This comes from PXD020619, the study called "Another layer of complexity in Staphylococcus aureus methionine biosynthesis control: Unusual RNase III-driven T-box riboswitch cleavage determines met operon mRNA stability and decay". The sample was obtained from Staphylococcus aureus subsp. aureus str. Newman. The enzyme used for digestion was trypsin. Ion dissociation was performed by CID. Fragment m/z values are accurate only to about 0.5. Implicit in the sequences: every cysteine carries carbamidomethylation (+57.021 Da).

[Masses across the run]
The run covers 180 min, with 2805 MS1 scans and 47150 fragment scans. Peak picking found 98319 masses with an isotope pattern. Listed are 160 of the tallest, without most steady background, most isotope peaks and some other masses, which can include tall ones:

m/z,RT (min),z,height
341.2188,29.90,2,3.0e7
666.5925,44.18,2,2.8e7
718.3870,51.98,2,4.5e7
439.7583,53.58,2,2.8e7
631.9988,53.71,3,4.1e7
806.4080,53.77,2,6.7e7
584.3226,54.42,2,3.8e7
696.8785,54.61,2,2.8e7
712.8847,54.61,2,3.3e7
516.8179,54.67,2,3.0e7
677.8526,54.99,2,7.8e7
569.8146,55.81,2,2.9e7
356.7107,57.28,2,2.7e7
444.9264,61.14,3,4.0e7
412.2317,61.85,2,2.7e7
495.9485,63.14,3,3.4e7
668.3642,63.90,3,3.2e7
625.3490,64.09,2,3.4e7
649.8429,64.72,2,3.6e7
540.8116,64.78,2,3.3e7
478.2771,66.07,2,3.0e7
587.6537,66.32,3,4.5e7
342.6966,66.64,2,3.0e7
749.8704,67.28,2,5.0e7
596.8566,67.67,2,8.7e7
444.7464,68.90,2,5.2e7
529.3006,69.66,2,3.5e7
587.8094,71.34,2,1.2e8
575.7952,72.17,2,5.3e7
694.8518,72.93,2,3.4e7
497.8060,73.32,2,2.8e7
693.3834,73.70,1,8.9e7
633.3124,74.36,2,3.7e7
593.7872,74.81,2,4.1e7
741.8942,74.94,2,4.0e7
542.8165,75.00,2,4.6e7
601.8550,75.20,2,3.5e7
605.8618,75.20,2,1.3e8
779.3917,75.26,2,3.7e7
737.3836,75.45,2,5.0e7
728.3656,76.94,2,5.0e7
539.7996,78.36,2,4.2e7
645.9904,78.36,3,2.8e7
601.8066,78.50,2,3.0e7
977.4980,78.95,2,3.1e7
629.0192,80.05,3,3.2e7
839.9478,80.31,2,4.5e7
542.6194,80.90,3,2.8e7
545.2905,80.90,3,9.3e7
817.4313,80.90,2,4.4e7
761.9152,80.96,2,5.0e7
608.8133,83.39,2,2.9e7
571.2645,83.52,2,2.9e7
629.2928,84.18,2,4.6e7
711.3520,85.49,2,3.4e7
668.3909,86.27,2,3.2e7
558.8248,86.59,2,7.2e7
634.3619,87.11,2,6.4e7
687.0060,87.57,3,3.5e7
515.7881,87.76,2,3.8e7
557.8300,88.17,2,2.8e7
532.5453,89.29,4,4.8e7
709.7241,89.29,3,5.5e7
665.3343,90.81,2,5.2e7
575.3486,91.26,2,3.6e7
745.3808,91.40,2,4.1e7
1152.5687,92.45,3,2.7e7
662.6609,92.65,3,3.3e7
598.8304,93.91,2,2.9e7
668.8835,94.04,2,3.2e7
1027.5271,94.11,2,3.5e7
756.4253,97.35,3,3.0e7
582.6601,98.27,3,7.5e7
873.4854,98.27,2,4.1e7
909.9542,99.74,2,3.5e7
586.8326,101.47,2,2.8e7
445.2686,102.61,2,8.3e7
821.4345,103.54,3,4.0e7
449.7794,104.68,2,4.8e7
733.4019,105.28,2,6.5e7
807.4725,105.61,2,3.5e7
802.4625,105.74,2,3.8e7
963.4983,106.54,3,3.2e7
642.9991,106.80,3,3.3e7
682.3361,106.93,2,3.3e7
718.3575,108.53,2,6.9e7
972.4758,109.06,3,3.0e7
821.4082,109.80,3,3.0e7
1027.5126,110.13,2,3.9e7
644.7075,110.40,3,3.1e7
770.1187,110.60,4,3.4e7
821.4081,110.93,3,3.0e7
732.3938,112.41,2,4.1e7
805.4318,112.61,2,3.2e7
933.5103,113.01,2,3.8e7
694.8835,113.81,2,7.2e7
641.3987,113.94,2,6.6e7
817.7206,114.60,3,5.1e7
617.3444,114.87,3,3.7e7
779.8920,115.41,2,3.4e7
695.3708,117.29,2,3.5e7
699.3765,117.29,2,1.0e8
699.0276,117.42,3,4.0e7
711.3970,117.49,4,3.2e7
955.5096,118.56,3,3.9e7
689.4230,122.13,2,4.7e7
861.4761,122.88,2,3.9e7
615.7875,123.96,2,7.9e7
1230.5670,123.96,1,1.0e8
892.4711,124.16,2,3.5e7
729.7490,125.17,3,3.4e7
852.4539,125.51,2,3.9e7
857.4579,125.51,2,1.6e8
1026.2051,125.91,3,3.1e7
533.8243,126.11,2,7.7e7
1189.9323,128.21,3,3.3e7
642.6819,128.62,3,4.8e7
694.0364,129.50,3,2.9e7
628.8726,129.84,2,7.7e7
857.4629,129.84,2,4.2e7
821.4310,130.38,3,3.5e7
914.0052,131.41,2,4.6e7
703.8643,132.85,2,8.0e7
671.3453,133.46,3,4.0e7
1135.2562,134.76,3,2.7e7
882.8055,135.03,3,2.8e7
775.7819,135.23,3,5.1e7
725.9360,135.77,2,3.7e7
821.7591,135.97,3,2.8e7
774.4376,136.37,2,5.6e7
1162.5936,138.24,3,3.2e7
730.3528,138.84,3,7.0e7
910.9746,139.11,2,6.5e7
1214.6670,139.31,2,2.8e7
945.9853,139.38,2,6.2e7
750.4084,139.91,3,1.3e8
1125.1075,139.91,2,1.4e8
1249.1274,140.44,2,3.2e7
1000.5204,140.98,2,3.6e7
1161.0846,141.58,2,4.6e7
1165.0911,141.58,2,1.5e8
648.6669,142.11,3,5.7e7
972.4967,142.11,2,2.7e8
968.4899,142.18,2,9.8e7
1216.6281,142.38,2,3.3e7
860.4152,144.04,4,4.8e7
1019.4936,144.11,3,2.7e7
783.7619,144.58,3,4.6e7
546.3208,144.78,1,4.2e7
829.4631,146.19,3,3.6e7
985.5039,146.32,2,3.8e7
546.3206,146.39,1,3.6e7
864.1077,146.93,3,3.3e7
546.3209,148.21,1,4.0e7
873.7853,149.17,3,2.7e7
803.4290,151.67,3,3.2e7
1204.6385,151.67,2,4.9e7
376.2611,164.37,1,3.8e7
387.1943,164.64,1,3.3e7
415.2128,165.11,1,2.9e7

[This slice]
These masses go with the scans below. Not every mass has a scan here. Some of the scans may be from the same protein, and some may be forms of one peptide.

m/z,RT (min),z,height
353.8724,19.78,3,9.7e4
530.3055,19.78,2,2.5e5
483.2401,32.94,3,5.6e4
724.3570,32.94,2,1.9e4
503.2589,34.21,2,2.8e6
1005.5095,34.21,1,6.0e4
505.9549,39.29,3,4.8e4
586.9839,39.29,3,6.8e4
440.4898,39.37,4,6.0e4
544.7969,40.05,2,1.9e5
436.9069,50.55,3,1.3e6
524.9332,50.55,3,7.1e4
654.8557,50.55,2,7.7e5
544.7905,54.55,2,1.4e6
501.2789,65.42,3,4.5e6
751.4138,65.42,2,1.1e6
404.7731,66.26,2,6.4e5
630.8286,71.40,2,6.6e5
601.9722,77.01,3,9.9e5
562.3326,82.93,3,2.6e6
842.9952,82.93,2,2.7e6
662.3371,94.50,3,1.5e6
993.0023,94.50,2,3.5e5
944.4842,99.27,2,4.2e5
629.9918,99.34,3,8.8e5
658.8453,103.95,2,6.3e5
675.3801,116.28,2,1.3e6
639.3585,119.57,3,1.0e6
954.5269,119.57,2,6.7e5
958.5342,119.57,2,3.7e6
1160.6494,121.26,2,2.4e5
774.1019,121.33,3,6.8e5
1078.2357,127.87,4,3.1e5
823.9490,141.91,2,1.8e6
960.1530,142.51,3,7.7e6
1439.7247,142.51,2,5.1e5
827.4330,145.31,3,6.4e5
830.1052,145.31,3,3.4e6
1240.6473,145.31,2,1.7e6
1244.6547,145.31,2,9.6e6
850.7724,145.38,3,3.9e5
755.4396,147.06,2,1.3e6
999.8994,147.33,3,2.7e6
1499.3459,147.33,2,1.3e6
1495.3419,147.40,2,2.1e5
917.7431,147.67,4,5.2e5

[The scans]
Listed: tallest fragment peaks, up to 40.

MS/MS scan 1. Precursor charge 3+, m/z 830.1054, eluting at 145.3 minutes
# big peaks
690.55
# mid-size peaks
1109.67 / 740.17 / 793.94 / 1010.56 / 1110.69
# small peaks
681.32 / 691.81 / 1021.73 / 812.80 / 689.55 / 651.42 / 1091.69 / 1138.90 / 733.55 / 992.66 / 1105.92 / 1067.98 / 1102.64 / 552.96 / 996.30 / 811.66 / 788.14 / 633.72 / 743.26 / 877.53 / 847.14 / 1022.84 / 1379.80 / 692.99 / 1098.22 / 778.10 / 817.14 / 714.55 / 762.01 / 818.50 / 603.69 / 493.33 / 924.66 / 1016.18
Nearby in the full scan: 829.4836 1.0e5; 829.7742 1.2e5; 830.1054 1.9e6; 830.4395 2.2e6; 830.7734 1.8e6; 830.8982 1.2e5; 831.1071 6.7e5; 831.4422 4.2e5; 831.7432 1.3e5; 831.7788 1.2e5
Fragment matches: 493.33 [y4-NH3] | 552.96 [y10-H2O²⁺] | 690.55 [y12²⁺] | 740.17 [y13²⁺] | 811.66 [y7] | 1010.56 [b8] | 1021.73 [y9] | 1022.84 [y9 iso1] | 1091.69 [b9-H2O] | 1109.67 [b9] | 1110.69 [b9 iso1] | 1379.80 [y12]
Peptide matches:
1. LYIDEQTFVPCTPLGIMEILK[+8.0142] (confidence 0.90)
Source protein: Bifunctional protein FolD (folD, A6QFS2)

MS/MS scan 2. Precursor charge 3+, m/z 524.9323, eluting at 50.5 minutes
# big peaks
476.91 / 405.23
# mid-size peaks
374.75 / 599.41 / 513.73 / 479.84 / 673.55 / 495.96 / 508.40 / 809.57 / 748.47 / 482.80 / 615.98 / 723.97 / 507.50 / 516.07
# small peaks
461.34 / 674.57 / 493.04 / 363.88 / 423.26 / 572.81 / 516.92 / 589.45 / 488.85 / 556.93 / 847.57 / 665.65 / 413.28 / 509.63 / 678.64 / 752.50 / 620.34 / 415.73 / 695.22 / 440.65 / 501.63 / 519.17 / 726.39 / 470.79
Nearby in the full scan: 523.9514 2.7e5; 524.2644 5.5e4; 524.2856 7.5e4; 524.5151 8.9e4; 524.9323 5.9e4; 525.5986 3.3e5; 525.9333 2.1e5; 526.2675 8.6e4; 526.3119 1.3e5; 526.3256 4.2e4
Fragment matches: 363.88 [y5²⁺] | 461.34 [y3] | 493.04 [b7²⁺] | 519.17 [p-H2O³⁺] | 556.93 [b8²⁺] | 589.45 [y4] | 726.39 [y5] | 847.57 [b6]
Peptide matches:
1. R[+10.0083]QFLYEHQFER[+10.0083] (confidence 0.30)
2. something unlisted (confidence 0.70)
Source protein: Uncharacterized protein (NWMN_0376, A0A0H3KAU7), if the peptide is right

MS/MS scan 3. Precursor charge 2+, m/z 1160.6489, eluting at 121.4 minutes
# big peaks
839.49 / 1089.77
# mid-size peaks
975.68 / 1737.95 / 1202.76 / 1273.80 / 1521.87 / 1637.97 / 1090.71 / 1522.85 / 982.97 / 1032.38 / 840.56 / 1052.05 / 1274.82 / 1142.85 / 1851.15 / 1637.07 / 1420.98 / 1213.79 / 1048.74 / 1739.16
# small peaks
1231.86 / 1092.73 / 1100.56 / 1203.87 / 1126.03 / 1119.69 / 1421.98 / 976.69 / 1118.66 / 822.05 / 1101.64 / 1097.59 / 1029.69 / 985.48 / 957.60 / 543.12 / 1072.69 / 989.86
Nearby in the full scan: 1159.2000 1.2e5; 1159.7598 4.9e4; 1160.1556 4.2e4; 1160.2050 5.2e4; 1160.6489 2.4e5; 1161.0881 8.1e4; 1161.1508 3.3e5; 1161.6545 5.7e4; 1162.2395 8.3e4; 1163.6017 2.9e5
Fragment matches: 839.49 [y8] | 840.56 [y8 iso1] | 957.60 [y9-H2O] | 975.68 [y9] | 976.69 [y9 iso1] | 982.97 [y18²⁺] | 1029.69 [b10-H2O] | 1032.38 [y19²⁺] | 1072.69 [y10-NH3] | 1089.77 [y10] | 1090.71 [y10 iso1] | 1100.56 [b11-H2O] | 1101.64 [b11-H2O iso1] | 1118.66 [b11] | 1202.76 [y11] | 1203.87 [y11 iso1] | 1213.79 [b12-H2O] | 1231.86 [b12] | 1273.80 [y12] | 1274.82 [y12 iso1] | 1420.98 [y13] | 1421.98 [y13 iso1] | 1521.87 [y14] | 1522.85 [y14 iso1] | 1637.07 [y15] | 1737.95 [y16] | 1851.15 [y17]
Peptide matches:
1. GAEVILTDTFALNK[+8.0142]PAQGLFAK[+8.0142] (confidence 0.99)
Source protein: Acetyltransferase, GNAT family protein (NWMN_1331, A0A0H3KGF0)

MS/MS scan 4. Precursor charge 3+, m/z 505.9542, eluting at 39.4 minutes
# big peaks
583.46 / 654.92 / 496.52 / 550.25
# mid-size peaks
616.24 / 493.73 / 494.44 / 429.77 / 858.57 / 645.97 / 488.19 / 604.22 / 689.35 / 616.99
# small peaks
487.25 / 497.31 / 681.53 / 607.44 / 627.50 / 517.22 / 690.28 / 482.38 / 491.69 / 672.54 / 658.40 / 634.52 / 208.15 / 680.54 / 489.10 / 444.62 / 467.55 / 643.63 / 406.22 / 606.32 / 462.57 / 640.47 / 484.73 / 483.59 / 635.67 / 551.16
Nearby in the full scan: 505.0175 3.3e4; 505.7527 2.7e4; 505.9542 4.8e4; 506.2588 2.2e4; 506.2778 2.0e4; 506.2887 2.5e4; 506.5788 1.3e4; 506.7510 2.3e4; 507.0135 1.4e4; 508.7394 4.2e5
Fragment matches: 208.15 [b2] | 429.77 [y7²⁺] | 482.38 [y12³⁺] | 604.22 [y10²⁺] | 616.99 [b11²⁺] | 640.47 [b6-H2O] | 645.97 [y11-H2O²⁺] | 654.92 [y11²⁺] | 658.40 [b6] | 672.54 [b12-H2O²⁺] | 681.53 [b12²⁺] | 858.57 [y7]
Peptide matches:
1. AK[+8.0142]TYSVPNHIIEK[+8.0142] (confidence 0.50)
2. something unlisted (confidence 0.50)
Source protein: Probable transcriptional regulatory protein NWMN_0638 (NWMN_0638, A6QEX8), if the peptide is right

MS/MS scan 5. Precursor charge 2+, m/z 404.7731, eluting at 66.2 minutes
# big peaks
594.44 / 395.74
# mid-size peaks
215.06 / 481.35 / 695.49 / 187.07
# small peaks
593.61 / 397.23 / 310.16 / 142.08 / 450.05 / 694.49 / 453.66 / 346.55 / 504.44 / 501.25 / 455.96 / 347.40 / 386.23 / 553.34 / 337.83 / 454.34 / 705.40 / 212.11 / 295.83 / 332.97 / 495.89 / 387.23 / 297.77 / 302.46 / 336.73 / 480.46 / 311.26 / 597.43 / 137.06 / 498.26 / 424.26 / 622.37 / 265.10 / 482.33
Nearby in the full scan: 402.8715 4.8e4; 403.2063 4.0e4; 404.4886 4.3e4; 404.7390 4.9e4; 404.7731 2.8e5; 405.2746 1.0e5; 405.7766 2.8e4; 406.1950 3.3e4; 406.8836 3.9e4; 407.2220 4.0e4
Fragment matches: 137.06 [y1-H2O] | 187.07 [a2] | 212.11 [y2] | 215.06 [b2] | 297.77 [y6²⁺] | 310.16 [b3-H2O] | 395.74 [p-H2O²⁺] | 424.26 [y4] | 481.35 [y5] | 482.33 [y5 iso1] | 498.26 [b5] | 594.44 [y6] | 597.43 [b6] | 695.49 [y7]
Peptide matches:
1. ITIGLVGK[+8.0142] (confidence 0.99)
Source protein: CTP synthase (pyrG, A6QIX1)

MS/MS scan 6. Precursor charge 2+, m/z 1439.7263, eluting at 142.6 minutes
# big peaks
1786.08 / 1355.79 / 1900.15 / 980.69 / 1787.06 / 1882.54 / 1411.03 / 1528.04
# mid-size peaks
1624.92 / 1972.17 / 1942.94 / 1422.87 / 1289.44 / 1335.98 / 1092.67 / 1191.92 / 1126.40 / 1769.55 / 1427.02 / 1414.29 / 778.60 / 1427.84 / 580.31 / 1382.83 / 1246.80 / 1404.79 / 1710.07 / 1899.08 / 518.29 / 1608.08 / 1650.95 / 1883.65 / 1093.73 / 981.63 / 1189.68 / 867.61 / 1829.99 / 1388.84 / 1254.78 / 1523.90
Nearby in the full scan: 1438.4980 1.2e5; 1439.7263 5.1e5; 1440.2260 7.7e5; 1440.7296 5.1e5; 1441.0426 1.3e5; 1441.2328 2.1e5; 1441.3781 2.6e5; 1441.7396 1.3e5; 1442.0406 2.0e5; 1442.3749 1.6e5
Fragment matches: 867.61 [y7] | 980.69 [b9] | 981.63 [b9 iso1] | 1254.78 [y10] | 1289.44 [y22²⁺] | 1355.79 [y11] | 1427.02 [y12] | 1427.84 [y12 iso1] | 1523.90 [b14] | 1528.04 [y13] | 1624.92 [b15] | 1786.08 [y15] | 1787.06 [y15 iso1] | 1899.08 [y16]
Peptide matches:
1. IGMISEIVHLEETATEEEVLNELNR[+10.0083] (confidence 0.90)
Source protein: Bifunctional protein FolD (folD, A6QFS2)

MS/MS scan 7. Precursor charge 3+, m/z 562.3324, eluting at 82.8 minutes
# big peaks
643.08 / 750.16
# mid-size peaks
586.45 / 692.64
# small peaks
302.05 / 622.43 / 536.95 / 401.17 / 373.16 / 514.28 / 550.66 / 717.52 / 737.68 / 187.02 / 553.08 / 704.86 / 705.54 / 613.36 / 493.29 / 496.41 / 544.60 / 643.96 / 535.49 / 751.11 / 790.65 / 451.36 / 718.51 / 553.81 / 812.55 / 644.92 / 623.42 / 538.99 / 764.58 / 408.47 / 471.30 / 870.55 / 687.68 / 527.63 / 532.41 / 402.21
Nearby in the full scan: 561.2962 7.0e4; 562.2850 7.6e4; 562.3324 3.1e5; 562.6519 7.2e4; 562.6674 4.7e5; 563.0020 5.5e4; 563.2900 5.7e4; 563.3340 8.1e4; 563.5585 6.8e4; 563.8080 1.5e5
Fragment matches: 187.02 [b2] | 302.05 [b3] | 373.16 [a4] | 401.17 [b4] | 402.21 [b4 iso1] | 451.36 [y4-NH3] | 493.29 [y10²⁺] | 514.28 [b5] | 536.95 [y11²⁺] | 586.45 [y12²⁺] | 613.36 [b6] | 622.43 [y6] | 623.42 [y6 iso1] | 643.08 [y13²⁺] | 692.64 [y14²⁺] | 750.16 [y15²⁺]
Peptide matches:
1. DADVIVSAVGK[+8.0142]PGLVTK[+8.0142] (confidence 0.99)
Source protein: Bifunctional protein FolD (folD, A6QFS2)

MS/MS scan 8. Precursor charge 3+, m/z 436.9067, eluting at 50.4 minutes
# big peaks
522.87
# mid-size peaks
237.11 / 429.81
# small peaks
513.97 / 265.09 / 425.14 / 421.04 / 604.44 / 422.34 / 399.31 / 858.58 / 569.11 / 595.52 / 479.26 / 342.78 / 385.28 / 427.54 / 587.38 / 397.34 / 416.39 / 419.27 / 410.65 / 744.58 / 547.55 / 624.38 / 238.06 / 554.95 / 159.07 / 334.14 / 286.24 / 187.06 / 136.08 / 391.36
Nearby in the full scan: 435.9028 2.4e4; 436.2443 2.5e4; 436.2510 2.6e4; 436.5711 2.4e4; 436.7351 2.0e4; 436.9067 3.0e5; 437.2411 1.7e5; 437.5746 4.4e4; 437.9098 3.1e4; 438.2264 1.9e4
Fragment matches: 237.11 [a2] | 265.09 [b2] | 397.34 [y3] | 421.04 [y7-H2O²⁺] | 429.81 [y7²⁺] | 479.26 [y8²⁺] | 522.87 [y9²⁺] | 595.52 [y10-H2O²⁺] | 604.44 [y10²⁺] | 858.58 [y7]
Peptide matches:
1. TYSVPNHIIEK[+8.0142] (confidence 0.99)
Source protein: Probable transcriptional regulatory protein NWMN_0638 (NWMN_0638, A6QEX8)

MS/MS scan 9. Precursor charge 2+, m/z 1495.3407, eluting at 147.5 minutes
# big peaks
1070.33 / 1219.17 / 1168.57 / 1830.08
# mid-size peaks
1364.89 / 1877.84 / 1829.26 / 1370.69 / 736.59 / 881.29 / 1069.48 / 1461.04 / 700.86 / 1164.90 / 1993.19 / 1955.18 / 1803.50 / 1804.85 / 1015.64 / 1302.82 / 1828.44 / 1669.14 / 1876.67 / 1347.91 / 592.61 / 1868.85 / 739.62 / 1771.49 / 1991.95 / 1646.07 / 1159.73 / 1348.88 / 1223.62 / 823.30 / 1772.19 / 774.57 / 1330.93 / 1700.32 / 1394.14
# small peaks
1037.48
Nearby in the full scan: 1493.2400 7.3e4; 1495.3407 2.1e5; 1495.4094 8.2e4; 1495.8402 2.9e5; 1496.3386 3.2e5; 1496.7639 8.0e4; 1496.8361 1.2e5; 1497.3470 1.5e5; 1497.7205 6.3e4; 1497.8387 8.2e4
Fragment matches: 1015.64 [y9]
Peptide matches:
1. EIAGAITPVPGGVGPLTITMVLNNTLLAEK (confidence 0.60)
2. something unlisted (confidence 0.40)
Source protein: Bifunctional protein FolD (folD, A6QFS2), if the peptide is right

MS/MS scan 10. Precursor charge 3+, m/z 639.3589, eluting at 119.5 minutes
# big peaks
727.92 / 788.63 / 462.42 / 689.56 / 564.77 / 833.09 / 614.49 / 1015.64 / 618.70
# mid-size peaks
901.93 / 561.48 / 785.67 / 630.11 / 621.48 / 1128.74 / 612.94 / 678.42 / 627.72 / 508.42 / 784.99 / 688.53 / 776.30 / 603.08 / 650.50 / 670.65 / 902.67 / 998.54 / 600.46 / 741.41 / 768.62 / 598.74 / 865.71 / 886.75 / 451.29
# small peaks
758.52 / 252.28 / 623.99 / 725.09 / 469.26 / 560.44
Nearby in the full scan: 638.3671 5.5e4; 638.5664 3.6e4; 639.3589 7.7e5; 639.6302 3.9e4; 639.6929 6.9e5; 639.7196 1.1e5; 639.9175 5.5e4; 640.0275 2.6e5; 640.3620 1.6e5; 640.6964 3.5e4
Fragment matches: 252.28 [y2] | 462.42 [y4] | 561.48 [y5] | 564.77 [b11²⁺] | 614.49 [b12²⁺] | 678.42 [b13²⁺] | 689.56 [y6] | 727.92 [b14²⁺] | 741.41 [b7-NH3] | 758.52 [b7] | 788.63 [y7] | 833.09 [b16²⁺] | 998.54 [b10-NH3] | 1015.64 [b10] | 1128.74 [b11]
Peptide matches:
1. LNNDDSVSGILVQVPLPK[+8.0142] (confidence 0.90)
Source protein: Bifunctional protein FolD (folD, A6QFS2)

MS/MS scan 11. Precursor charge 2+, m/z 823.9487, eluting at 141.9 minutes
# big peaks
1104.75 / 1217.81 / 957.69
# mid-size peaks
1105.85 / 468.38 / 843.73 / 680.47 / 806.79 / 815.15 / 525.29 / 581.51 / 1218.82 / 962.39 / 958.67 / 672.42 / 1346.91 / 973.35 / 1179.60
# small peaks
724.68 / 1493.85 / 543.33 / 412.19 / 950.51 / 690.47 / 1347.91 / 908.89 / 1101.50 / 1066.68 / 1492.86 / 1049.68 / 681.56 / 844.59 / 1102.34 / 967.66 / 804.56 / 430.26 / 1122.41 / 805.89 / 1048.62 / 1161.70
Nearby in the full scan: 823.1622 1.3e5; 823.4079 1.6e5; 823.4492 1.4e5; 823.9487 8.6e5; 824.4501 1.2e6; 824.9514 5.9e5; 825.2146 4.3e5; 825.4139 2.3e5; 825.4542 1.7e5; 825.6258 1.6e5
Fragment matches: 412.19 [b5-H2O] | 430.26 [b5] | 468.38 [y4] | 525.29 [b6-H2O] | 543.33 [b6] | 581.51 [y5] | 672.42 [b7-H2O] | 680.47 [y6] | 681.56 [y6 iso1] | 690.47 [b7] | 724.68 [y12²⁺] | 804.56 [b8] | 815.15 [p-H2O²⁺] | 843.73 [y7] | 844.59 [y7 iso1] | 950.51 [b9-NH3] | 957.69 [y8] | 958.67 [y8 iso1] | 967.66 [b9] | 1048.62 [b10-H2O] | 1049.68 [b10-NH3] | 1066.68 [b10] | 1104.75 [y9] | 1105.85 [y9 iso1] | 1161.70 [b11-H2O] | 1179.60 [b11] | 1217.81 [y10] | 1218.82 [y10 iso1] | 1346.91 [y11] | 1347.91 [y11 iso1] | 1492.86 [b14]
Peptide matches:
1. GAATELFNYVIDVVK[+8.0142] (confidence 0.99)
Source protein: Acetyltransferase, GNAT family protein (NWMN_1331, A0A0H3KGF0)

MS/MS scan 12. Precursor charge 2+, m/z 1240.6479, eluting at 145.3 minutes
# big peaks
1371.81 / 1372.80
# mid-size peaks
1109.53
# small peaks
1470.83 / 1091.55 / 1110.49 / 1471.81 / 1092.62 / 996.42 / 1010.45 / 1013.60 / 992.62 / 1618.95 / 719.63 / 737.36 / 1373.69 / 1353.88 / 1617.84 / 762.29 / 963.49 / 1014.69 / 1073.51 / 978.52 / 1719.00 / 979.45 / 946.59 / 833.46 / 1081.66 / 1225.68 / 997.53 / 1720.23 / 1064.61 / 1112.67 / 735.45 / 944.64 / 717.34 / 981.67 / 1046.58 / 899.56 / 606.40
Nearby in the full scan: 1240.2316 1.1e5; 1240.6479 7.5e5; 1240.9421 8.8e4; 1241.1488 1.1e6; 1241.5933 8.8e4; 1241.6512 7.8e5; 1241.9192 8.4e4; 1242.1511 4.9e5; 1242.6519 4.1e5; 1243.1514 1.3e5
Compared with scan 1, the neutral mass is about 8.01 Da lighter. The peaks in common include scan 1's b8 and b9. Moved by the same mass: that scan's y9 to 1013.60, y12 to 1371.81.
Fragment matches: 992.62 [b8-H2O] | 1010.45 [b8] | 1013.60 [y9] | 1014.69 [y9 iso1] | 1091.55 [b9-H2O] | 1092.62 [b9-H2O iso1] | 1109.53 [b9] | 1110.49 [b9 iso1] | 1353.88 [y12-H2O] | 1371.81 [y12] | 1372.80 [y12 iso1] | 1470.83 [y13] | 1471.81 [y13 iso1] | 1617.84 [y14] | 1618.95 [y14 iso1]
Peptide matches:
1. LYIDEQTFVPCTPLGIMEILK (confidence 0.90)
Source protein: Bifunctional protein FolD (folD, A6QFS2)

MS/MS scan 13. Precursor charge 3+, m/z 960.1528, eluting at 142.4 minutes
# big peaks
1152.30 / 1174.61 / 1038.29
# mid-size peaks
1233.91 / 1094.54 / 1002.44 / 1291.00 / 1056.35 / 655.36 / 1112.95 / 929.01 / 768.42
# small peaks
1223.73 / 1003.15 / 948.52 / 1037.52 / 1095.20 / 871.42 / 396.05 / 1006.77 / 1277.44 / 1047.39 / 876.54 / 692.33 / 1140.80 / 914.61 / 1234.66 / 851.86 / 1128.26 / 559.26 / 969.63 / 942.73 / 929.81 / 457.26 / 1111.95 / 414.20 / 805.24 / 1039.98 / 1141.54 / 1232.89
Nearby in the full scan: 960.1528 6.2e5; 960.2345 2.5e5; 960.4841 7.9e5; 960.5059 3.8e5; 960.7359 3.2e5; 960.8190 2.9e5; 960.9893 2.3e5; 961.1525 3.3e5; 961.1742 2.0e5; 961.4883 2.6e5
Fragment matches: 655.36 [y5] | 768.42 [y6] | 1006.77 [b18²⁺] | 1056.35 [b19²⁺] | 1112.95 [b20²⁺] | 1223.73 [y21-H2O²⁺] | 1232.89 [y21²⁺] | 1233.91 [b22²⁺] | 1291.00 [b23²⁺]
Peptide matches:
1. IGMISEIVHLEETATEEEVLNELNR[+10.0083] (confidence 0.70)
2. something unlisted (confidence 0.30)
Source protein: Bifunctional protein FolD (folD, A6QFS2), if the peptide is right

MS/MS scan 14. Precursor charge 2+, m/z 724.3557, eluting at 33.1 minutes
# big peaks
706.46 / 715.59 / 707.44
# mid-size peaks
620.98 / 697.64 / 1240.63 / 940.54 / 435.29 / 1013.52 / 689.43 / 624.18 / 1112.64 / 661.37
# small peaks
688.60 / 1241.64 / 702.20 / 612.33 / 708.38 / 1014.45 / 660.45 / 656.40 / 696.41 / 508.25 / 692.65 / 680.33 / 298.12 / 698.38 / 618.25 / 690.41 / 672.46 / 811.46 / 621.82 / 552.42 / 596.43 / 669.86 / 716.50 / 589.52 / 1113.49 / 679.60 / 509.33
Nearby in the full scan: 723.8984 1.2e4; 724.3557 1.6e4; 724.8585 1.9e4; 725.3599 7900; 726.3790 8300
Fragment matches: 435.29 [y3] | 508.25 [b6] | 620.98 [y11²⁺] | 715.59 [p-H2O²⁺] | 811.46 [y6] | 940.54 [y7] | 1013.52 [b10] | 1014.45 [b10 iso1] | 1112.64 [y9] | 1113.49 [y9 iso1] | 1240.63 [y11] | 1241.64 [y11 iso1]
Peptide matches:
1. AK[+8.0142]GAGDENFDHLR[+10.0083] (confidence 0.99)
Source protein: Probable transcriptional regulatory protein NWMN_0638 (NWMN_0638, A6QEX8)

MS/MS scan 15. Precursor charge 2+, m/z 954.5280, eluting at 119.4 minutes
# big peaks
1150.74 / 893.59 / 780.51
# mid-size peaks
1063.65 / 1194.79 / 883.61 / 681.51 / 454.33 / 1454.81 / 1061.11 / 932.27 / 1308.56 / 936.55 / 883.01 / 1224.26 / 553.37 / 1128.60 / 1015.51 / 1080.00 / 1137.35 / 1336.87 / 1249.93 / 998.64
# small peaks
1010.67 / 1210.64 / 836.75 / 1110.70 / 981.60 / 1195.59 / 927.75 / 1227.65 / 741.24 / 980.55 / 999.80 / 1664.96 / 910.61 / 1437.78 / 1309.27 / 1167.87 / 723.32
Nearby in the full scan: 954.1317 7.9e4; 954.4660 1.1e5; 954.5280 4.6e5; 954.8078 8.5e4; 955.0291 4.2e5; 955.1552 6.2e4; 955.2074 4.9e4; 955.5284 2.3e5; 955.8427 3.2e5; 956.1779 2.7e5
Against scan 10, the neutral mass is about 8.01 Da lighter. Recurring here: scan 10's b10 and b11. Moved by the same mass: scan 10's y4 to 454.33, y5 to 553.37, y6 to 681.51, y7 to 780.51.
Fragment matches: 454.33 [y4] | 553.37 [y5] | 681.51 [y6] | 741.24 [b7-NH3] | 780.51 [y7] | 893.59 [y8] | 1015.51 [b10] | 1063.65 [y10] | 1128.60 [b11] | 1150.74 [y11] | 1210.64 [b12-NH3] | 1227.65 [b12] | 1249.93 [y12] | 1336.87 [y13] | 1437.78 [b14-NH3] | 1454.81 [b14] | 1664.96 [b16]
Peptide matches:
1. LNNDDSVSGILVQVPLPK (confidence 0.99)
Source protein: Bifunctional protein FolD (folD, A6QFS2)

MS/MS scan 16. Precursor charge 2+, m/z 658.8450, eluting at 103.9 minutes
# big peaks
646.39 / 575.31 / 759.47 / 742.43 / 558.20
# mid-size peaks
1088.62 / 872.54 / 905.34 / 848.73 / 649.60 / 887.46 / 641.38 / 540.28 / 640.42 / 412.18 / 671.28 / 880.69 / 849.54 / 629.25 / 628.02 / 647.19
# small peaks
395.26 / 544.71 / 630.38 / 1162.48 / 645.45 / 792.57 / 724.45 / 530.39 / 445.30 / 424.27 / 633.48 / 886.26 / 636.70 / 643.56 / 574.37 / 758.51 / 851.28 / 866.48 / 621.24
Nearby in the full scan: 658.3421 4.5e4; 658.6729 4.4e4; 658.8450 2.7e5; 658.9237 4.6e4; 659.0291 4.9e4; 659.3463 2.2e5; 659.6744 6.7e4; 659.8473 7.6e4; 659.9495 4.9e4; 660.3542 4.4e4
Fragment matches: 395.26 [y3-NH3] | 412.18 [y3] | 445.30 [b4] | 540.28 [b5-H2O] | 544.71 [y9²⁺] | 558.20 [b5] | 575.31 [y4] | 646.39 [y5] | 649.60 [p-H2O²⁺] | 671.28 [b6] | 724.45 [b7-H2O] | 742.43 [b7] | 759.47 [y6] | 872.54 [y7] | 887.46 [b8-H2O] | 905.34 [b8] | 1088.62 [y9] | 1162.48 [b10]
Peptide matches:
1. DISELIAYQEK[+8.0142] (confidence 0.99)
Source protein: DNA repair protein RecN (recN, A0A0H3KCW4)

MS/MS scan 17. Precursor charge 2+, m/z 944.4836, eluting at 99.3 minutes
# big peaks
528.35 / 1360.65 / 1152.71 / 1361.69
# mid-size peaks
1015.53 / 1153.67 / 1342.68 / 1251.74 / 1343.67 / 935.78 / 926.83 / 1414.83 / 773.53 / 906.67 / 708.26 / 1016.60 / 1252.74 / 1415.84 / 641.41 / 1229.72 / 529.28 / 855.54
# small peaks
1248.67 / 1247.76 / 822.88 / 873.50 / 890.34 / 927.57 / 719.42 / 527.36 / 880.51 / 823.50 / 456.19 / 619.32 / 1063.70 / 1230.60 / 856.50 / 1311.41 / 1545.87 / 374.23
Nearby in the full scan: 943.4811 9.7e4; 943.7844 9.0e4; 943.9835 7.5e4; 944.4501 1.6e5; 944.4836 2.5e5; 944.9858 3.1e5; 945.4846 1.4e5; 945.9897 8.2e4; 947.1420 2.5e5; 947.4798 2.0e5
Fragment matches: 456.19 [b4-H2O] | 528.35 [y4] | 529.28 [y4 iso1] | 619.32 [b5-H2O] | 641.41 [y5] | 708.26 [a6 or y11²⁺] | 719.42 [b6-NH3] | 773.53 [y12²⁺] | 822.88 [y13²⁺] | 855.54 [y7] | 856.50 [y7 iso1] | 873.50 [b7] | 935.78 [p-H2O²⁺] | 1015.53 [y8] | 1016.60 [y8 iso1] | 1152.71 [y9] | 1153.67 [y9 iso1] | 1251.74 [y10] | 1252.74 [y10 iso1] | 1342.68 [b11-H2O] | 1343.67 [b11-H2O iso1] | 1360.65 [b11] | 1361.69 [b11 iso1] | 1414.83 [y11] | 1415.84 [y11 iso1] | 1545.87 [y12]
Peptide matches:
1. ENVMYVHCTLLPYIK[+8.0142] (confidence 0.99)
Source protein: CTP synthase (pyrG, A6QIX1)

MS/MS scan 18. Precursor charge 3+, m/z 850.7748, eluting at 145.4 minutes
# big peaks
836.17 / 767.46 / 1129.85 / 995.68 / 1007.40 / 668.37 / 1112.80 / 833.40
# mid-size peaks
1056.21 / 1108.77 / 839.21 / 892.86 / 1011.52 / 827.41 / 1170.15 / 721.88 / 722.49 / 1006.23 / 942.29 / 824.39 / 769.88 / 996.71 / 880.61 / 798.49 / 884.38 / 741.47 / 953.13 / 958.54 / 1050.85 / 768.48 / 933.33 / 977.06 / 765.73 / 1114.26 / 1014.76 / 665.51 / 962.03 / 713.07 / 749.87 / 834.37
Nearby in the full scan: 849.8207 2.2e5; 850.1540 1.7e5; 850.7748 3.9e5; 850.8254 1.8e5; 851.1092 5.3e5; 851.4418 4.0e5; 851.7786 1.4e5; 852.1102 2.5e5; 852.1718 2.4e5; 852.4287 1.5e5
Fragment matches: 665.51 [b10²⁺] | 668.37 [y6] | 713.07 [b11-H2O²⁺] | 721.88 [b11²⁺] | 767.46 [y7] | 768.48 [y7 iso1] | 836.17 [b13²⁺] | 880.61 [y8] | 892.86 [b14²⁺] | 942.29 [b15²⁺] | 958.54 [y16²⁺] | 995.68 [y9] | 996.71 [y9 iso1] | 1056.21 [b17²⁺] | 1108.77 [y10] | 1112.80 [b18²⁺] | 1129.85 [y19²⁺] | 1170.15 [b19²⁺]
Peptide matches:
1. YETQLDEWK[+8.0142]QLLDIVNNLDGK[+8.0142] (confidence 0.99)
Source protein: CTP synthase (pyrG, A6QIX1)

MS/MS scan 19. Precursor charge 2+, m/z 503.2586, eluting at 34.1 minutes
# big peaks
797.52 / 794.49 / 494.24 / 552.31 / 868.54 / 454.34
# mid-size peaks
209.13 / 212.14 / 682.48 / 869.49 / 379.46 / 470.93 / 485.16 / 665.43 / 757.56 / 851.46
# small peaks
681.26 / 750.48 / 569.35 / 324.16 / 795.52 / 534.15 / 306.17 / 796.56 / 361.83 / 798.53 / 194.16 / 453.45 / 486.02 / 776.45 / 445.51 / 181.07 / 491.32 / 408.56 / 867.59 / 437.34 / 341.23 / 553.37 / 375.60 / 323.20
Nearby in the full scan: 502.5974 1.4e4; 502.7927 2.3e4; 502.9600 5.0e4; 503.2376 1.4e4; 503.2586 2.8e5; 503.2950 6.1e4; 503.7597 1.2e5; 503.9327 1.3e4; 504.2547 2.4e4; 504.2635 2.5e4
Fragment matches: 181.07 [a2] | 194.16 [y2-H2O] | 209.13 [b2] | 212.14 [y2] | 306.17 [b3-H2O] | 323.20 [y3-H2O] | 324.16 [b3] | 341.23 [y3] | 454.34 [y4] | 494.24 [p-H2O²⁺] | 552.31 [b5] | 553.37 [b5 iso1] | 569.35 [y5] | 665.43 [b6] | 682.48 [y6] | 776.45 [b7-H2O] | 794.49 [b7] | 795.52 [b7 iso1] | 797.52 [y7] | 798.53 [y7 iso1] | 851.46 [b8] | 868.54 [y8] | 869.49 [y8 iso1]
Peptide matches:
1. HADIDLEGK[+8.0142] (confidence 0.99)
Source protein: Bifunctional protein FolD (folD, A6QFS2)

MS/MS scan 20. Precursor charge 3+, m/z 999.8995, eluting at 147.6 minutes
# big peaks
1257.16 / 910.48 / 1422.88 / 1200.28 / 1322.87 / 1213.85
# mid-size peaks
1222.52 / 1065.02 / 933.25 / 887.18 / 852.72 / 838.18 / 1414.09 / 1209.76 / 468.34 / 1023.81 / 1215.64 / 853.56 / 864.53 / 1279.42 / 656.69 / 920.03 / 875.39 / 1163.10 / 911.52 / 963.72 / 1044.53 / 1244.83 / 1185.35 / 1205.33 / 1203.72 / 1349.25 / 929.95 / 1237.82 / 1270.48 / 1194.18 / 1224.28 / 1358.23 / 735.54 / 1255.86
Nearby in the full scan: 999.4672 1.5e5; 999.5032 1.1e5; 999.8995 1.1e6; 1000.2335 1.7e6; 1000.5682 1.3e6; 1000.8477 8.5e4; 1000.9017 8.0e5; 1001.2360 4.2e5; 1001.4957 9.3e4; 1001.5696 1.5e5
Fragment matches: 468.34 [y4] | 656.69 [b7] | 735.54 [b8-H2O] | 852.72 [b9] | 853.56 [b9 iso1] | 910.48 [y8] | 911.52 [y8 iso1] | 929.95 [b20-H2O²⁺] | 1023.81 [y9] | 1163.10 [y23-H2O²⁺ or b13] | 1200.28 [b25-H2O²⁺] | 1222.52 [y24²⁺] | 1257.16 [b26-H2O²⁺] | 1349.25 [b28-H2O²⁺] | 1358.23 [b28²⁺]
Peptide matches:
1. EIAGAITPVPGGVGPLTITMVLNNTLLAEK[+8.0142] (confidence 0.60)
2. something unlisted (confidence 0.40)
Source protein: Bifunctional protein FolD (folD, A6QFS2), if the peptide is right

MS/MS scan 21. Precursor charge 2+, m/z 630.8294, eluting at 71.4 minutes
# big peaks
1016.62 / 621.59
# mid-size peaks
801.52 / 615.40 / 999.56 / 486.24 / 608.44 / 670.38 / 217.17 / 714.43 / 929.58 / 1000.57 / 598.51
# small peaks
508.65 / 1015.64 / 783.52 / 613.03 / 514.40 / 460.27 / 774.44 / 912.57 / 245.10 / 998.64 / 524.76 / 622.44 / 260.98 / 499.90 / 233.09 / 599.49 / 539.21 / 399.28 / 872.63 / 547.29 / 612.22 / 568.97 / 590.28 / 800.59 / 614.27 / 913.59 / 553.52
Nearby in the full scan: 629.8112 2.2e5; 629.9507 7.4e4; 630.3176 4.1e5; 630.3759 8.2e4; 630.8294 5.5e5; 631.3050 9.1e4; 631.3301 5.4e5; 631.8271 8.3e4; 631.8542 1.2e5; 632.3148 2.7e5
Fragment matches: 217.17 [a2] | 245.10 [b2] | 399.28 [y3] | 460.27 [b5] | 499.90 [y10-H2O²⁺] | 514.40 [y4] | 547.29 [b6] | 615.40 [y5] | 621.59 [p-H2O²⁺] | 714.43 [y6] | 783.52 [y7-H2O] | 801.52 [y7] | 872.63 [y8] | 912.57 [y9-NH3] | 913.59 [y9-NH3 iso1] | 929.58 [y9] | 998.64 [y10-H2O] | 999.56 [y10-NH3] | 1000.57 [y10-NH3 iso1] | 1016.62 [y10]
Peptide matches:
1. MISGASVTDLTR[+10.0083] (confidence 0.99)
Source protein: DNA repair protein RecN (recN, A0A0H3KCW4)

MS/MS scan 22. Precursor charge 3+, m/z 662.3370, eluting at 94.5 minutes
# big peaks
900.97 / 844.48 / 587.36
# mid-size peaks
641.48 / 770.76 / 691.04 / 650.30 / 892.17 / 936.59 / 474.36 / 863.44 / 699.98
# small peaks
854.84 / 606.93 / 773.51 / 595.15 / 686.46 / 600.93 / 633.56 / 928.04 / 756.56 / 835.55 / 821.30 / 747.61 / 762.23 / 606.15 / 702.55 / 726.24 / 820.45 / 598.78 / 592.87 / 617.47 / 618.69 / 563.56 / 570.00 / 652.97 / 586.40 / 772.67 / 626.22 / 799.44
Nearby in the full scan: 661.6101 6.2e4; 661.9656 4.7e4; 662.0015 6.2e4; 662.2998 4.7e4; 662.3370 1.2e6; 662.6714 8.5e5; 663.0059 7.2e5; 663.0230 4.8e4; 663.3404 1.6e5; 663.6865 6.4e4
Fragment matches: 474.36 [y3 or b8²⁺] | 563.56 [y13³⁺] | 587.36 [y4] | 606.93 [b10²⁺] | 633.56 [y10²⁺] | 641.48 [b11-H2O²⁺] | 650.30 [b11²⁺] | 686.46 [y5] | 691.04 [y11²⁺ or b12-H2O²⁺] | 699.98 [b12²⁺] | 747.61 [b13-H2O²⁺] | 773.51 [y6] | 821.30 [b14²⁺] | 844.48 [y13²⁺] | 892.17 [b15-H2O²⁺ or y14-H2O²⁺] | 900.97 [y14²⁺ or b15²⁺] | 936.59 [y15²⁺]
Peptide matches:
1. IALFCDINK[+8.0142]ESVIECR[+10.0083] (confidence 0.99)
Source protein: CTP synthase (pyrG, A6QIX1)

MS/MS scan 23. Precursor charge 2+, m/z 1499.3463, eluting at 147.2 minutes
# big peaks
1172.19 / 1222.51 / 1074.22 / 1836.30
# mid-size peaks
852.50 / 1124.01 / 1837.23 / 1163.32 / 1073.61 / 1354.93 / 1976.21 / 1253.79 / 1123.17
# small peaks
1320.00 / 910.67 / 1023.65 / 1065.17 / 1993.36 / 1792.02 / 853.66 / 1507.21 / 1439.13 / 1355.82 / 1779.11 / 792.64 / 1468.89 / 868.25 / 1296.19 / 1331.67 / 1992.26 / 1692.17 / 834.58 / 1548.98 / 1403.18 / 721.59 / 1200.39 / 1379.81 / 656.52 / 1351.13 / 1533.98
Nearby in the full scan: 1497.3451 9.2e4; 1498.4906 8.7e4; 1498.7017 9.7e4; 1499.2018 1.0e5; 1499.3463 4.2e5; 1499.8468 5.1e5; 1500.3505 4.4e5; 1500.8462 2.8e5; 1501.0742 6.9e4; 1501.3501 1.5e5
Fragment matches: 656.52 [b7] | 834.58 [b9-H2O] | 852.50 [b9] | 853.66 [b9 iso1] | 910.67 [y8] | 1023.65 [y9] | 1073.61 [y21²⁺] | 1123.17 [y22²⁺] | 1222.51 [y24²⁺] | 1253.79 [y11] | 1354.93 [y12] | 1355.82 [y12 iso1] | 1779.11 [y16] | 1836.30 [y17] | 1837.23 [y17 iso1] | 1992.26 [y19] | 1993.36 [y19 iso1]
Peptide matches:
1. EIAGAITPVPGGVGPLTITMVLNNTLLAEK[+8.0142] (confidence 0.90)
Source protein: Bifunctional protein FolD (folD, A6QFS2)

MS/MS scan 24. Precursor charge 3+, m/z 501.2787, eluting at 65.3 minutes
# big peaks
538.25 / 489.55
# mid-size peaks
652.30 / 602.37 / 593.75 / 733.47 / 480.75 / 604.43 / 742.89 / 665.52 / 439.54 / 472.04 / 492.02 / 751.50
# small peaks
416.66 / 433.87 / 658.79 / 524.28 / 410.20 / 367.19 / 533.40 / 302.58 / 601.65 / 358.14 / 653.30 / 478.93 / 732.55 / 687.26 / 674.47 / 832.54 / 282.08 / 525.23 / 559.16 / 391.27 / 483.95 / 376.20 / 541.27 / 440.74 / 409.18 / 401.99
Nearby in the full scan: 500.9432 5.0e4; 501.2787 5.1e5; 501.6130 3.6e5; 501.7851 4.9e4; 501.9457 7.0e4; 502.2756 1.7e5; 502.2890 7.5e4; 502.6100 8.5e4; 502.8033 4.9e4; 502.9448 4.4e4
Fragment matches: 282.08 [b3-NH3] | 367.19 [y6²⁺] | 376.20 [b7-H2O²⁺] | 401.99 [y10³⁺] | 409.18 [b4-H2O] | 410.20 [b4-NH3] | 416.66 [y7²⁺] | 480.75 [y8²⁺] | 524.28 [b5-H2O] | 533.40 [y4] | 538.25 [y9²⁺] | 602.37 [y10²⁺] | 604.43 [y5] | 658.79 [y11²⁺] | 665.52 [b12-H2O²⁺] | 674.47 [b12²⁺] | 687.26 [y12²⁺] | 733.47 [y6] | 832.54 [y7]
Peptide matches:
1. QGLQDQVEALK[+8.0142]EK[+8.0142] (confidence 0.99)
Source protein: Bifunctional protein FolD (folD, A6QFS2)

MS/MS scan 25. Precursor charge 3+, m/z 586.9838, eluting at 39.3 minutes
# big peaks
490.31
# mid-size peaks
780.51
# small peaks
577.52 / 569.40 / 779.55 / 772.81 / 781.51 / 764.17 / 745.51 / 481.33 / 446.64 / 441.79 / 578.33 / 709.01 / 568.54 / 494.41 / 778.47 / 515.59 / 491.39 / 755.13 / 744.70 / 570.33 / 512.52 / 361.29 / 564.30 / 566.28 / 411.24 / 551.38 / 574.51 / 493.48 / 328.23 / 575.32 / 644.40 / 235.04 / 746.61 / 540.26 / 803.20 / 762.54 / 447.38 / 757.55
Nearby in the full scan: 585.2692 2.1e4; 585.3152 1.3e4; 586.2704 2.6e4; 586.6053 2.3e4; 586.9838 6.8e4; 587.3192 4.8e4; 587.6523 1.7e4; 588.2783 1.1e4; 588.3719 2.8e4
Fragment matches: 441.79 [y7²⁺] | 490.31 [y8²⁺] | 709.01 [y12²⁺] | 745.51 [y6] | 746.61 [y6 iso1] | 772.81 [y13²⁺] | 780.51 [b7] | 781.51 [b7 iso1]
Peptide matches:
1. TIQSVK[+8.0142]DPHYNEALK[+8.0142] (confidence 0.98)
Source protein: Uncharacterized protein (NWMN_0376, A0A0H3KAU7)

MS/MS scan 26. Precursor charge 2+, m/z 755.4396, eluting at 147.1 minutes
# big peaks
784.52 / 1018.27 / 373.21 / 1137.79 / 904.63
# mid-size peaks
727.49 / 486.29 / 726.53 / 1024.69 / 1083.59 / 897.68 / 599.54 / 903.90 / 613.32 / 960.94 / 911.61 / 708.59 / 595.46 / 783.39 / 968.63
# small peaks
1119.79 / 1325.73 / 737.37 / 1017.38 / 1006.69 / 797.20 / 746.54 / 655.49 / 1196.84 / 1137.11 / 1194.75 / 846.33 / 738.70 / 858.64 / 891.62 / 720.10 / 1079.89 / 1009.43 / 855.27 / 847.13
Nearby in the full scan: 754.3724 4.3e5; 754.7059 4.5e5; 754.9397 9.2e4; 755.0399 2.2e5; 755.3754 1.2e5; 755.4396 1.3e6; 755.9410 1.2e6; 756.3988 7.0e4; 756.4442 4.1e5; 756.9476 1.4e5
Fragment matches: 373.21 [y3] | 486.29 [y4] | 595.46 [b6-H2O] | 599.54 [y5] | 613.32 [b6] | 655.49 [y12²⁺] | 708.59 [b7-H2O] | 726.53 [b7] | 727.49 [y6] | 746.54 [p-H2O²⁺] | 783.39 [b8] | 784.52 [y7] | 897.68 [y8] | 911.61 [b9] | 968.63 [y9] | 1006.69 [b10-H2O] | 1024.69 [b10] | 1083.59 [y10] | 1119.79 [b11-H2O] | 1137.79 [b11] | 1194.75 [b12] | 1196.84 [y11] | 1325.73 [b13]
Peptide matches:
1. SIIIDAIGQLIGMR[+10.0083] (confidence 0.99)
Source protein: DNA repair protein RecN (recN, A0A0H3KCW4)

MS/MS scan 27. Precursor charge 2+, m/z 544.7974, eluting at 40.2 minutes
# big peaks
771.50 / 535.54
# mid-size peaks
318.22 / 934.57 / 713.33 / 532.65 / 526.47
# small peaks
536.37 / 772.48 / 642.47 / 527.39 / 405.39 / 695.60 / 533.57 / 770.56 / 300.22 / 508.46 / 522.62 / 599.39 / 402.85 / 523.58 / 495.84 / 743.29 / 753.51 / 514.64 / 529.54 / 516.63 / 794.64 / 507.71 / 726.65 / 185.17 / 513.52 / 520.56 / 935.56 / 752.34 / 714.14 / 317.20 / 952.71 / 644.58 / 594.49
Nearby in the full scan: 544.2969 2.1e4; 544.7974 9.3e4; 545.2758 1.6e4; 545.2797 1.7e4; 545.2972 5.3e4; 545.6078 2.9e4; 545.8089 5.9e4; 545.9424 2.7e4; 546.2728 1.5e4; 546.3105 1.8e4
Fragment matches: 300.22 [y2-H2O] | 318.22 [y2] | 529.54 [b4] | 535.54 [p-H2O²⁺] | 642.47 [b5] | 753.51 [b6-H2O] | 771.50 [b6] | 772.48 [b6 iso1] | 934.57 [b7] | 935.56 [b7 iso1]
Peptide matches:
1. R[+10.0083]FTNLEYK[+8.0142] (confidence 0.95)
Source protein: Activator of Hsp90 ATPase homologue 1/2-like C-terminal domain-containing protein (NWMN_2226, A0A0H3KIF7)

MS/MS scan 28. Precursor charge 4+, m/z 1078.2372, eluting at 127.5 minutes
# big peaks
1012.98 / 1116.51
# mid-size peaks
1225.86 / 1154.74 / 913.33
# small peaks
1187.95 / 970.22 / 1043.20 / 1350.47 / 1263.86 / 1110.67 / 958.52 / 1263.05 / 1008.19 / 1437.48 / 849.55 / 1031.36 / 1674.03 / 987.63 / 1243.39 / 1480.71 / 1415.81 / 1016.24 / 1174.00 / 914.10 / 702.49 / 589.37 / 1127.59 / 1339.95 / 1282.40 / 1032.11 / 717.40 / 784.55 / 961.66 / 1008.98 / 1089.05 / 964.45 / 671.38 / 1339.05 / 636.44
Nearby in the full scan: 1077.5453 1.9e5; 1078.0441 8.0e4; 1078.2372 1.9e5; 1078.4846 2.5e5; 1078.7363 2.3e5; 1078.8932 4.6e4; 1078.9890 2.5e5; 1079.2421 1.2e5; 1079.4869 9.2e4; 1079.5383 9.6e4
Fragment matches: 636.44 [b5] | 671.38 [y5] | 784.55 [y6] | 913.33 [b16²⁺] | 964.45 [b8] | 987.63 [y26³⁺] | 1031.36 [y27³⁺] | 1116.51 [y30³⁺] | 1127.59 [y9] | 1154.74 [y31³⁺] | 1187.95 [y32³⁺] | 1225.86 [y33³⁺] | 1243.39 [y22²⁺] | 1350.47 [b12] | 1480.71 [y26²⁺] | 1674.03 [y30²⁺]
Peptide matches:
1. FDPYLNVDPGTMSPYQHGEVFVTDDGAETDLDLGHYER[+10.0083] (confidence 0.90)
Source protein: CTP synthase (pyrG, A6QIX1)

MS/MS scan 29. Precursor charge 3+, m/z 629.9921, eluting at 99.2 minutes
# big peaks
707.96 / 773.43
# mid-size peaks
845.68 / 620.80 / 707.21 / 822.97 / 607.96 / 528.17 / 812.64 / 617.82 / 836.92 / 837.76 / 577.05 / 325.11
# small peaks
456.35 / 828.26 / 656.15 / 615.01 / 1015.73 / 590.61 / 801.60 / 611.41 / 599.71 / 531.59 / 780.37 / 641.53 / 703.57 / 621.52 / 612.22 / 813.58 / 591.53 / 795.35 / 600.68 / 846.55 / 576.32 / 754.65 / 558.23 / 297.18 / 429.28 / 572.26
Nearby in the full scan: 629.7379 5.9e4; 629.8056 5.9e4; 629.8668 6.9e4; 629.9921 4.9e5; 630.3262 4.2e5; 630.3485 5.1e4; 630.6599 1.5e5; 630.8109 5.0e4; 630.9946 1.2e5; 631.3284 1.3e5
Same neutral mass as scan 17, in a different charge state and at about the same time. The peaks in common include scan 17's y4, y5, y8, y12²⁺ and y13²⁺.
Fragment matches: 325.11 [b3-H2O] | 528.17 [y4] | 577.05 [y9²⁺] | 641.53 [y5] | 707.96 [y11²⁺] | 754.65 [y6] | 773.43 [y12²⁺] | 822.97 [y13²⁺] | 1015.73 [y8]
Peptide matches:
1. ENVMYVHCTLLPYIK[+8.0142] (confidence 0.99)
Source protein: CTP synthase (pyrG, A6QIX1)

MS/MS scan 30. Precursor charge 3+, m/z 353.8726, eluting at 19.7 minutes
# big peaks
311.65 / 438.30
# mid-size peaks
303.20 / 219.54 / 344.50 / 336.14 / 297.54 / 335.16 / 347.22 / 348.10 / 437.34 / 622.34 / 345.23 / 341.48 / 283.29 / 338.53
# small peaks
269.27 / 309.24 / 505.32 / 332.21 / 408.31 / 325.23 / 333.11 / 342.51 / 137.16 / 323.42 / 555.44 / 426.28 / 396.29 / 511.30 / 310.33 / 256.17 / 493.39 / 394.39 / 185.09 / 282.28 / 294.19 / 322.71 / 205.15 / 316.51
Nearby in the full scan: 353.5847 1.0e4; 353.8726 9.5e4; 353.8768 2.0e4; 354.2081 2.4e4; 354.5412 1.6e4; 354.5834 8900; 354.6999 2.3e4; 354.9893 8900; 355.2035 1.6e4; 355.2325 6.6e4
Fragment matches: 137.16 [y1-H2O] | 219.54 [b4²⁺ or y4²⁺] | 311.65 [b6²⁺] | 341.48 [y3] | 437.34 [b4] | 438.30 [y4] | 622.34 [b6]
Peptide matches:
1. SHIVGQPVSK[+8.0142] (confidence 0.95)
Source protein: Bifunctional protein FolD (folD, A6QFS2)

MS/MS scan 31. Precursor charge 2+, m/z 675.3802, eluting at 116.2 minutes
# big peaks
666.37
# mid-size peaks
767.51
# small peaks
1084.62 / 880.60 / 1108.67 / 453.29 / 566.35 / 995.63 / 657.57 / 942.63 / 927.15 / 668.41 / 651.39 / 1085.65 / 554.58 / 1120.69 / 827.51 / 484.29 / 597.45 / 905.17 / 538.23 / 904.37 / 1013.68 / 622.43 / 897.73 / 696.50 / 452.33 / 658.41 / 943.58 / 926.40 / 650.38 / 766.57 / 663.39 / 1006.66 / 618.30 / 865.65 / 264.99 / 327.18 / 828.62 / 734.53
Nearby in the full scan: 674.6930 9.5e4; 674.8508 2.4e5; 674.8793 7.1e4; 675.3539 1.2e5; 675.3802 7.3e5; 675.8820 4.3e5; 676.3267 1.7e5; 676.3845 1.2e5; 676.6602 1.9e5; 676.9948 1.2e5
Against scan 18, this peptide measures about 1200.56 Da lighter. The peaks in common include scan 18's y6, y7, y8, y9 and y10.
Fragment matches: 327.18 [y3] | 452.33 [b4-H2O] | 453.29 [b4-NH3] | 566.35 [b5-NH3] | 650.38 [y6-H2O] | 651.39 [y6-NH3] | 666.37 [p-H2O²⁺] | 668.41 [y6] | 767.51 [y7] | 880.60 [y8] | 995.63 [y9] | 1006.66 [b9-NH3] | 1108.67 [y10] | 1120.69 [b10-H2O]
Peptide matches:
1. QLLDIVNNLDGK[+8.0142] (confidence 0.99)
Source protein: CTP synthase (pyrG, A6QIX1)

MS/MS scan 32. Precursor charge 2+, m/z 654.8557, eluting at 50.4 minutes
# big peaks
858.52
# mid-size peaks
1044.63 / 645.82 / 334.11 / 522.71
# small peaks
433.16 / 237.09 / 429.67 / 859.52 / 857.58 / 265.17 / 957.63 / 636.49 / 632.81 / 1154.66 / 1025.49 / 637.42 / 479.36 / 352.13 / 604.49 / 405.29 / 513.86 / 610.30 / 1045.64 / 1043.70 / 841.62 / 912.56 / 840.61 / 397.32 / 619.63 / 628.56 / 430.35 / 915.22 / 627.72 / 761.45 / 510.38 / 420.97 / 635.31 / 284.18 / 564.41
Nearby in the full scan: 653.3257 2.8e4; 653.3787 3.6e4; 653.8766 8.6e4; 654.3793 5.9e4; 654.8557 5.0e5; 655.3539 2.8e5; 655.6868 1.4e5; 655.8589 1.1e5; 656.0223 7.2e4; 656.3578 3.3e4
The same neutral mass as scan 8, in a different charge state and at about the same time. The peaks in common include that scan's b2, y3, y7, y7²⁺, y8²⁺, y9²⁺ and y10²⁺.
Fragment matches: 237.09 [a2] | 265.17 [b2] | 284.18 [y2] | 334.11 [b3-H2O] | 352.13 [b3] | 397.32 [y3] | 429.67 [y7²⁺] | 433.16 [b4-H2O] | 479.36 [y8²⁺] | 510.38 [y4] | 522.71 [y9²⁺] | 604.49 [y10²⁺] | 645.82 [p-H2O²⁺] | 761.45 [y6] | 840.61 [y7-H2O] | 841.62 [y7-NH3] | 858.52 [y7] | 859.52 [y7 iso1] | 912.56 [b8] | 957.63 [y8] | 1025.49 [b9] | 1044.63 [y9] | 1045.64 [y9 iso1] | 1154.66 [b10]
Peptide matches:
1. TYSVPNHIIEK[+8.0142] (confidence 0.99)
Source protein: Probable transcriptional regulatory protein NWMN_0638 (NWMN_0638, A6QEX8)

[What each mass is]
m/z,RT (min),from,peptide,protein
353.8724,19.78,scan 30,SHIVGQPVSK[+8.0142],folD
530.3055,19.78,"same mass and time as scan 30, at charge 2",SHIVGQPVSK[+8.0142],folD
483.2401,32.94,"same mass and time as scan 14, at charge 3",AK[+8.0142]GAGDENFDHLR[+10.0083],NWMN_0638
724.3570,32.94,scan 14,AK[+8.0142]GAGDENFDHLR[+10.0083],NWMN_0638
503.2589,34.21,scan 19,HADIDLEGK[+8.0142],folD
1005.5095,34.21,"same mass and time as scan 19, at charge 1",HADIDLEGK[+8.0142],folD
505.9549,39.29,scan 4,AK[+8.0142]TYSVPNHIIEK[+8.0142] (uncertain),"NWMN_0638, if the peptide is right"
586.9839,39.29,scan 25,TIQSVK[+8.0142]DPHYNEALK[+8.0142],Uncharacterized protein (A0A0H3KAU7)
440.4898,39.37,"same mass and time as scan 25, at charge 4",TIQSVK[+8.0142]DPHYNEALK[+8.0142],Uncharacterized protein (A0A0H3KAU7)
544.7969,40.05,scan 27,R[+10.0083]FTNLEYK[+8.0142],Activator of Hsp90 ATPase homologue 1/2-like C-terminal domain-containing protein (A0A0H3KIF7)
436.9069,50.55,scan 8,TYSVPNHIIEK[+8.0142],NWMN_0638
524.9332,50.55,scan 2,R[+10.0083]QFLYEHQFER[+10.0083] (only a guess),"Uncharacterized protein (A0A0H3KAU7), if the peptide is right"
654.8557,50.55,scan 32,TYSVPNHIIEK[+8.0142],NWMN_0638
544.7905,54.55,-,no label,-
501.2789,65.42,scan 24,QGLQDQVEALK[+8.0142]EK[+8.0142],folD
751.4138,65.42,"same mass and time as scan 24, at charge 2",QGLQDQVEALK[+8.0142]EK[+8.0142],folD
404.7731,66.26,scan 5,ITIGLVGK[+8.0142],pyrG
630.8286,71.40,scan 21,MISGASVTDLTR[+10.0083],recN
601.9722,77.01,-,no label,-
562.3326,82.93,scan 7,DADVIVSAVGK[+8.0142]PGLVTK[+8.0142],folD
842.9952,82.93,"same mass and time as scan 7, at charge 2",DADVIVSAVGK[+8.0142]PGLVTK[+8.0142],folD
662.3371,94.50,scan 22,IALFCDINK[+8.0142]ESVIECR[+10.0083],pyrG
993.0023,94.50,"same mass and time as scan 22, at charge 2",IALFCDINK[+8.0142]ESVIECR[+10.0083],pyrG
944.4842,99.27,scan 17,ENVMYVHCTLLPYIK[+8.0142],pyrG
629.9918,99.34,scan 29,ENVMYVHCTLLPYIK[+8.0142],pyrG
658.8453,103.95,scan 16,DISELIAYQEK[+8.0142],recN
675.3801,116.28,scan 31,QLLDIVNNLDGK[+8.0142],pyrG
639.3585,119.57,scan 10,LNNDDSVSGILVQVPLPK[+8.0142],folD
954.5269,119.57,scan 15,LNNDDSVSGILVQVPLPK,folD
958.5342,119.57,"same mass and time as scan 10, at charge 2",LNNDDSVSGILVQVPLPK[+8.0142],folD
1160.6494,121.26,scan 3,GAEVILTDTFALNK[+8.0142]PAQGLFAK[+8.0142],"Acetyltransferase, GNAT family protein (A0A0H3KGF0)"
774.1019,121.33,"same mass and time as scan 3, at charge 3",GAEVILTDTFALNK[+8.0142]PAQGLFAK[+8.0142],"Acetyltransferase, GNAT family protein (A0A0H3KGF0)"
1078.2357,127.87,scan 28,FDPYLNVDPGTMSPYQHGEVFVTDDGAETDLDLGHYER[+10.0083],pyrG
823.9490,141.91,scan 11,GAATELFNYVIDVVK[+8.0142],"Acetyltransferase, GNAT family protein (A0A0H3KGF0)"
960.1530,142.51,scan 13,IGMISEIVHLEETATEEEVLNELNR[+10.0083] (uncertain),"folD, if the peptide is right"
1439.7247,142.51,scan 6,IGMISEIVHLEETATEEEVLNELNR[+10.0083],folD
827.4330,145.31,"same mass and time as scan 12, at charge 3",LYIDEQTFVPCTPLGIMEILK,folD
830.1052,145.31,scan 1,LYIDEQTFVPCTPLGIMEILK[+8.0142],folD
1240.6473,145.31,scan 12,LYIDEQTFVPCTPLGIMEILK,folD
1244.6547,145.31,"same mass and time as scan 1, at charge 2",LYIDEQTFVPCTPLGIMEILK[+8.0142],folD
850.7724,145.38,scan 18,YETQLDEWK[+8.0142]QLLDIVNNLDGK[+8.0142],pyrG
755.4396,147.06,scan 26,SIIIDAIGQLIGMR[+10.0083],recN
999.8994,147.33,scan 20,EIAGAITPVPGGVGPLTITMVLNNTLLAEK[+8.0142] (uncertain),"folD, if the peptide is right"
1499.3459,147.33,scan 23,EIAGAITPVPGGVGPLTITMVLNNTLLAEK[+8.0142],folD
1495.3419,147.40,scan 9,EIAGAITPVPGGVGPLTITMVLNNTLLAEK (uncertain),"folD, if the peptide is right"
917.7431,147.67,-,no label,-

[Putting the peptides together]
- Scans 1, 6, 7, 10, 12, 15, 19, 23, 24 and 30: 8 peptides of Bifunctional protein FolD (folD, A6QFS2). These scans cover residues 17-29, 60-102, 130-159, 167-176, 201-217 and 250-279 of its 286 residues. Scans 9, 13 and 20 may belong here too.
- Scans 3 and 11: 2 peptides of Acetyltransferase, GNAT family protein (NWMN_1331, A0A0H3KGF0). These scans cover residues 100-114 and 117-138 of its 169 residues.
- Scans 5, 17, 18, 22, 28, 29 and 31: 6 peptides of CTP synthase (pyrG, A6QIX1). These scans cover residues 40-77, 168-182, 225-240 and 271-299 of its 536 residues.
- Scans 8, 14 and 32: 2 peptides of Probable transcriptional regulatory protein NWMN_0638 (NWMN_0638, A6QEX8). These scans cover residues 56-66 and 71-83 of its 238 residues. Scan 4 may belong here too.
- Scans 16, 21 and 26: 3 peptides of DNA repair protein RecN (recN, A0A0H3KCW4). These scans cover residues 36-49, 320-330 and 534-545 of its 559 residues.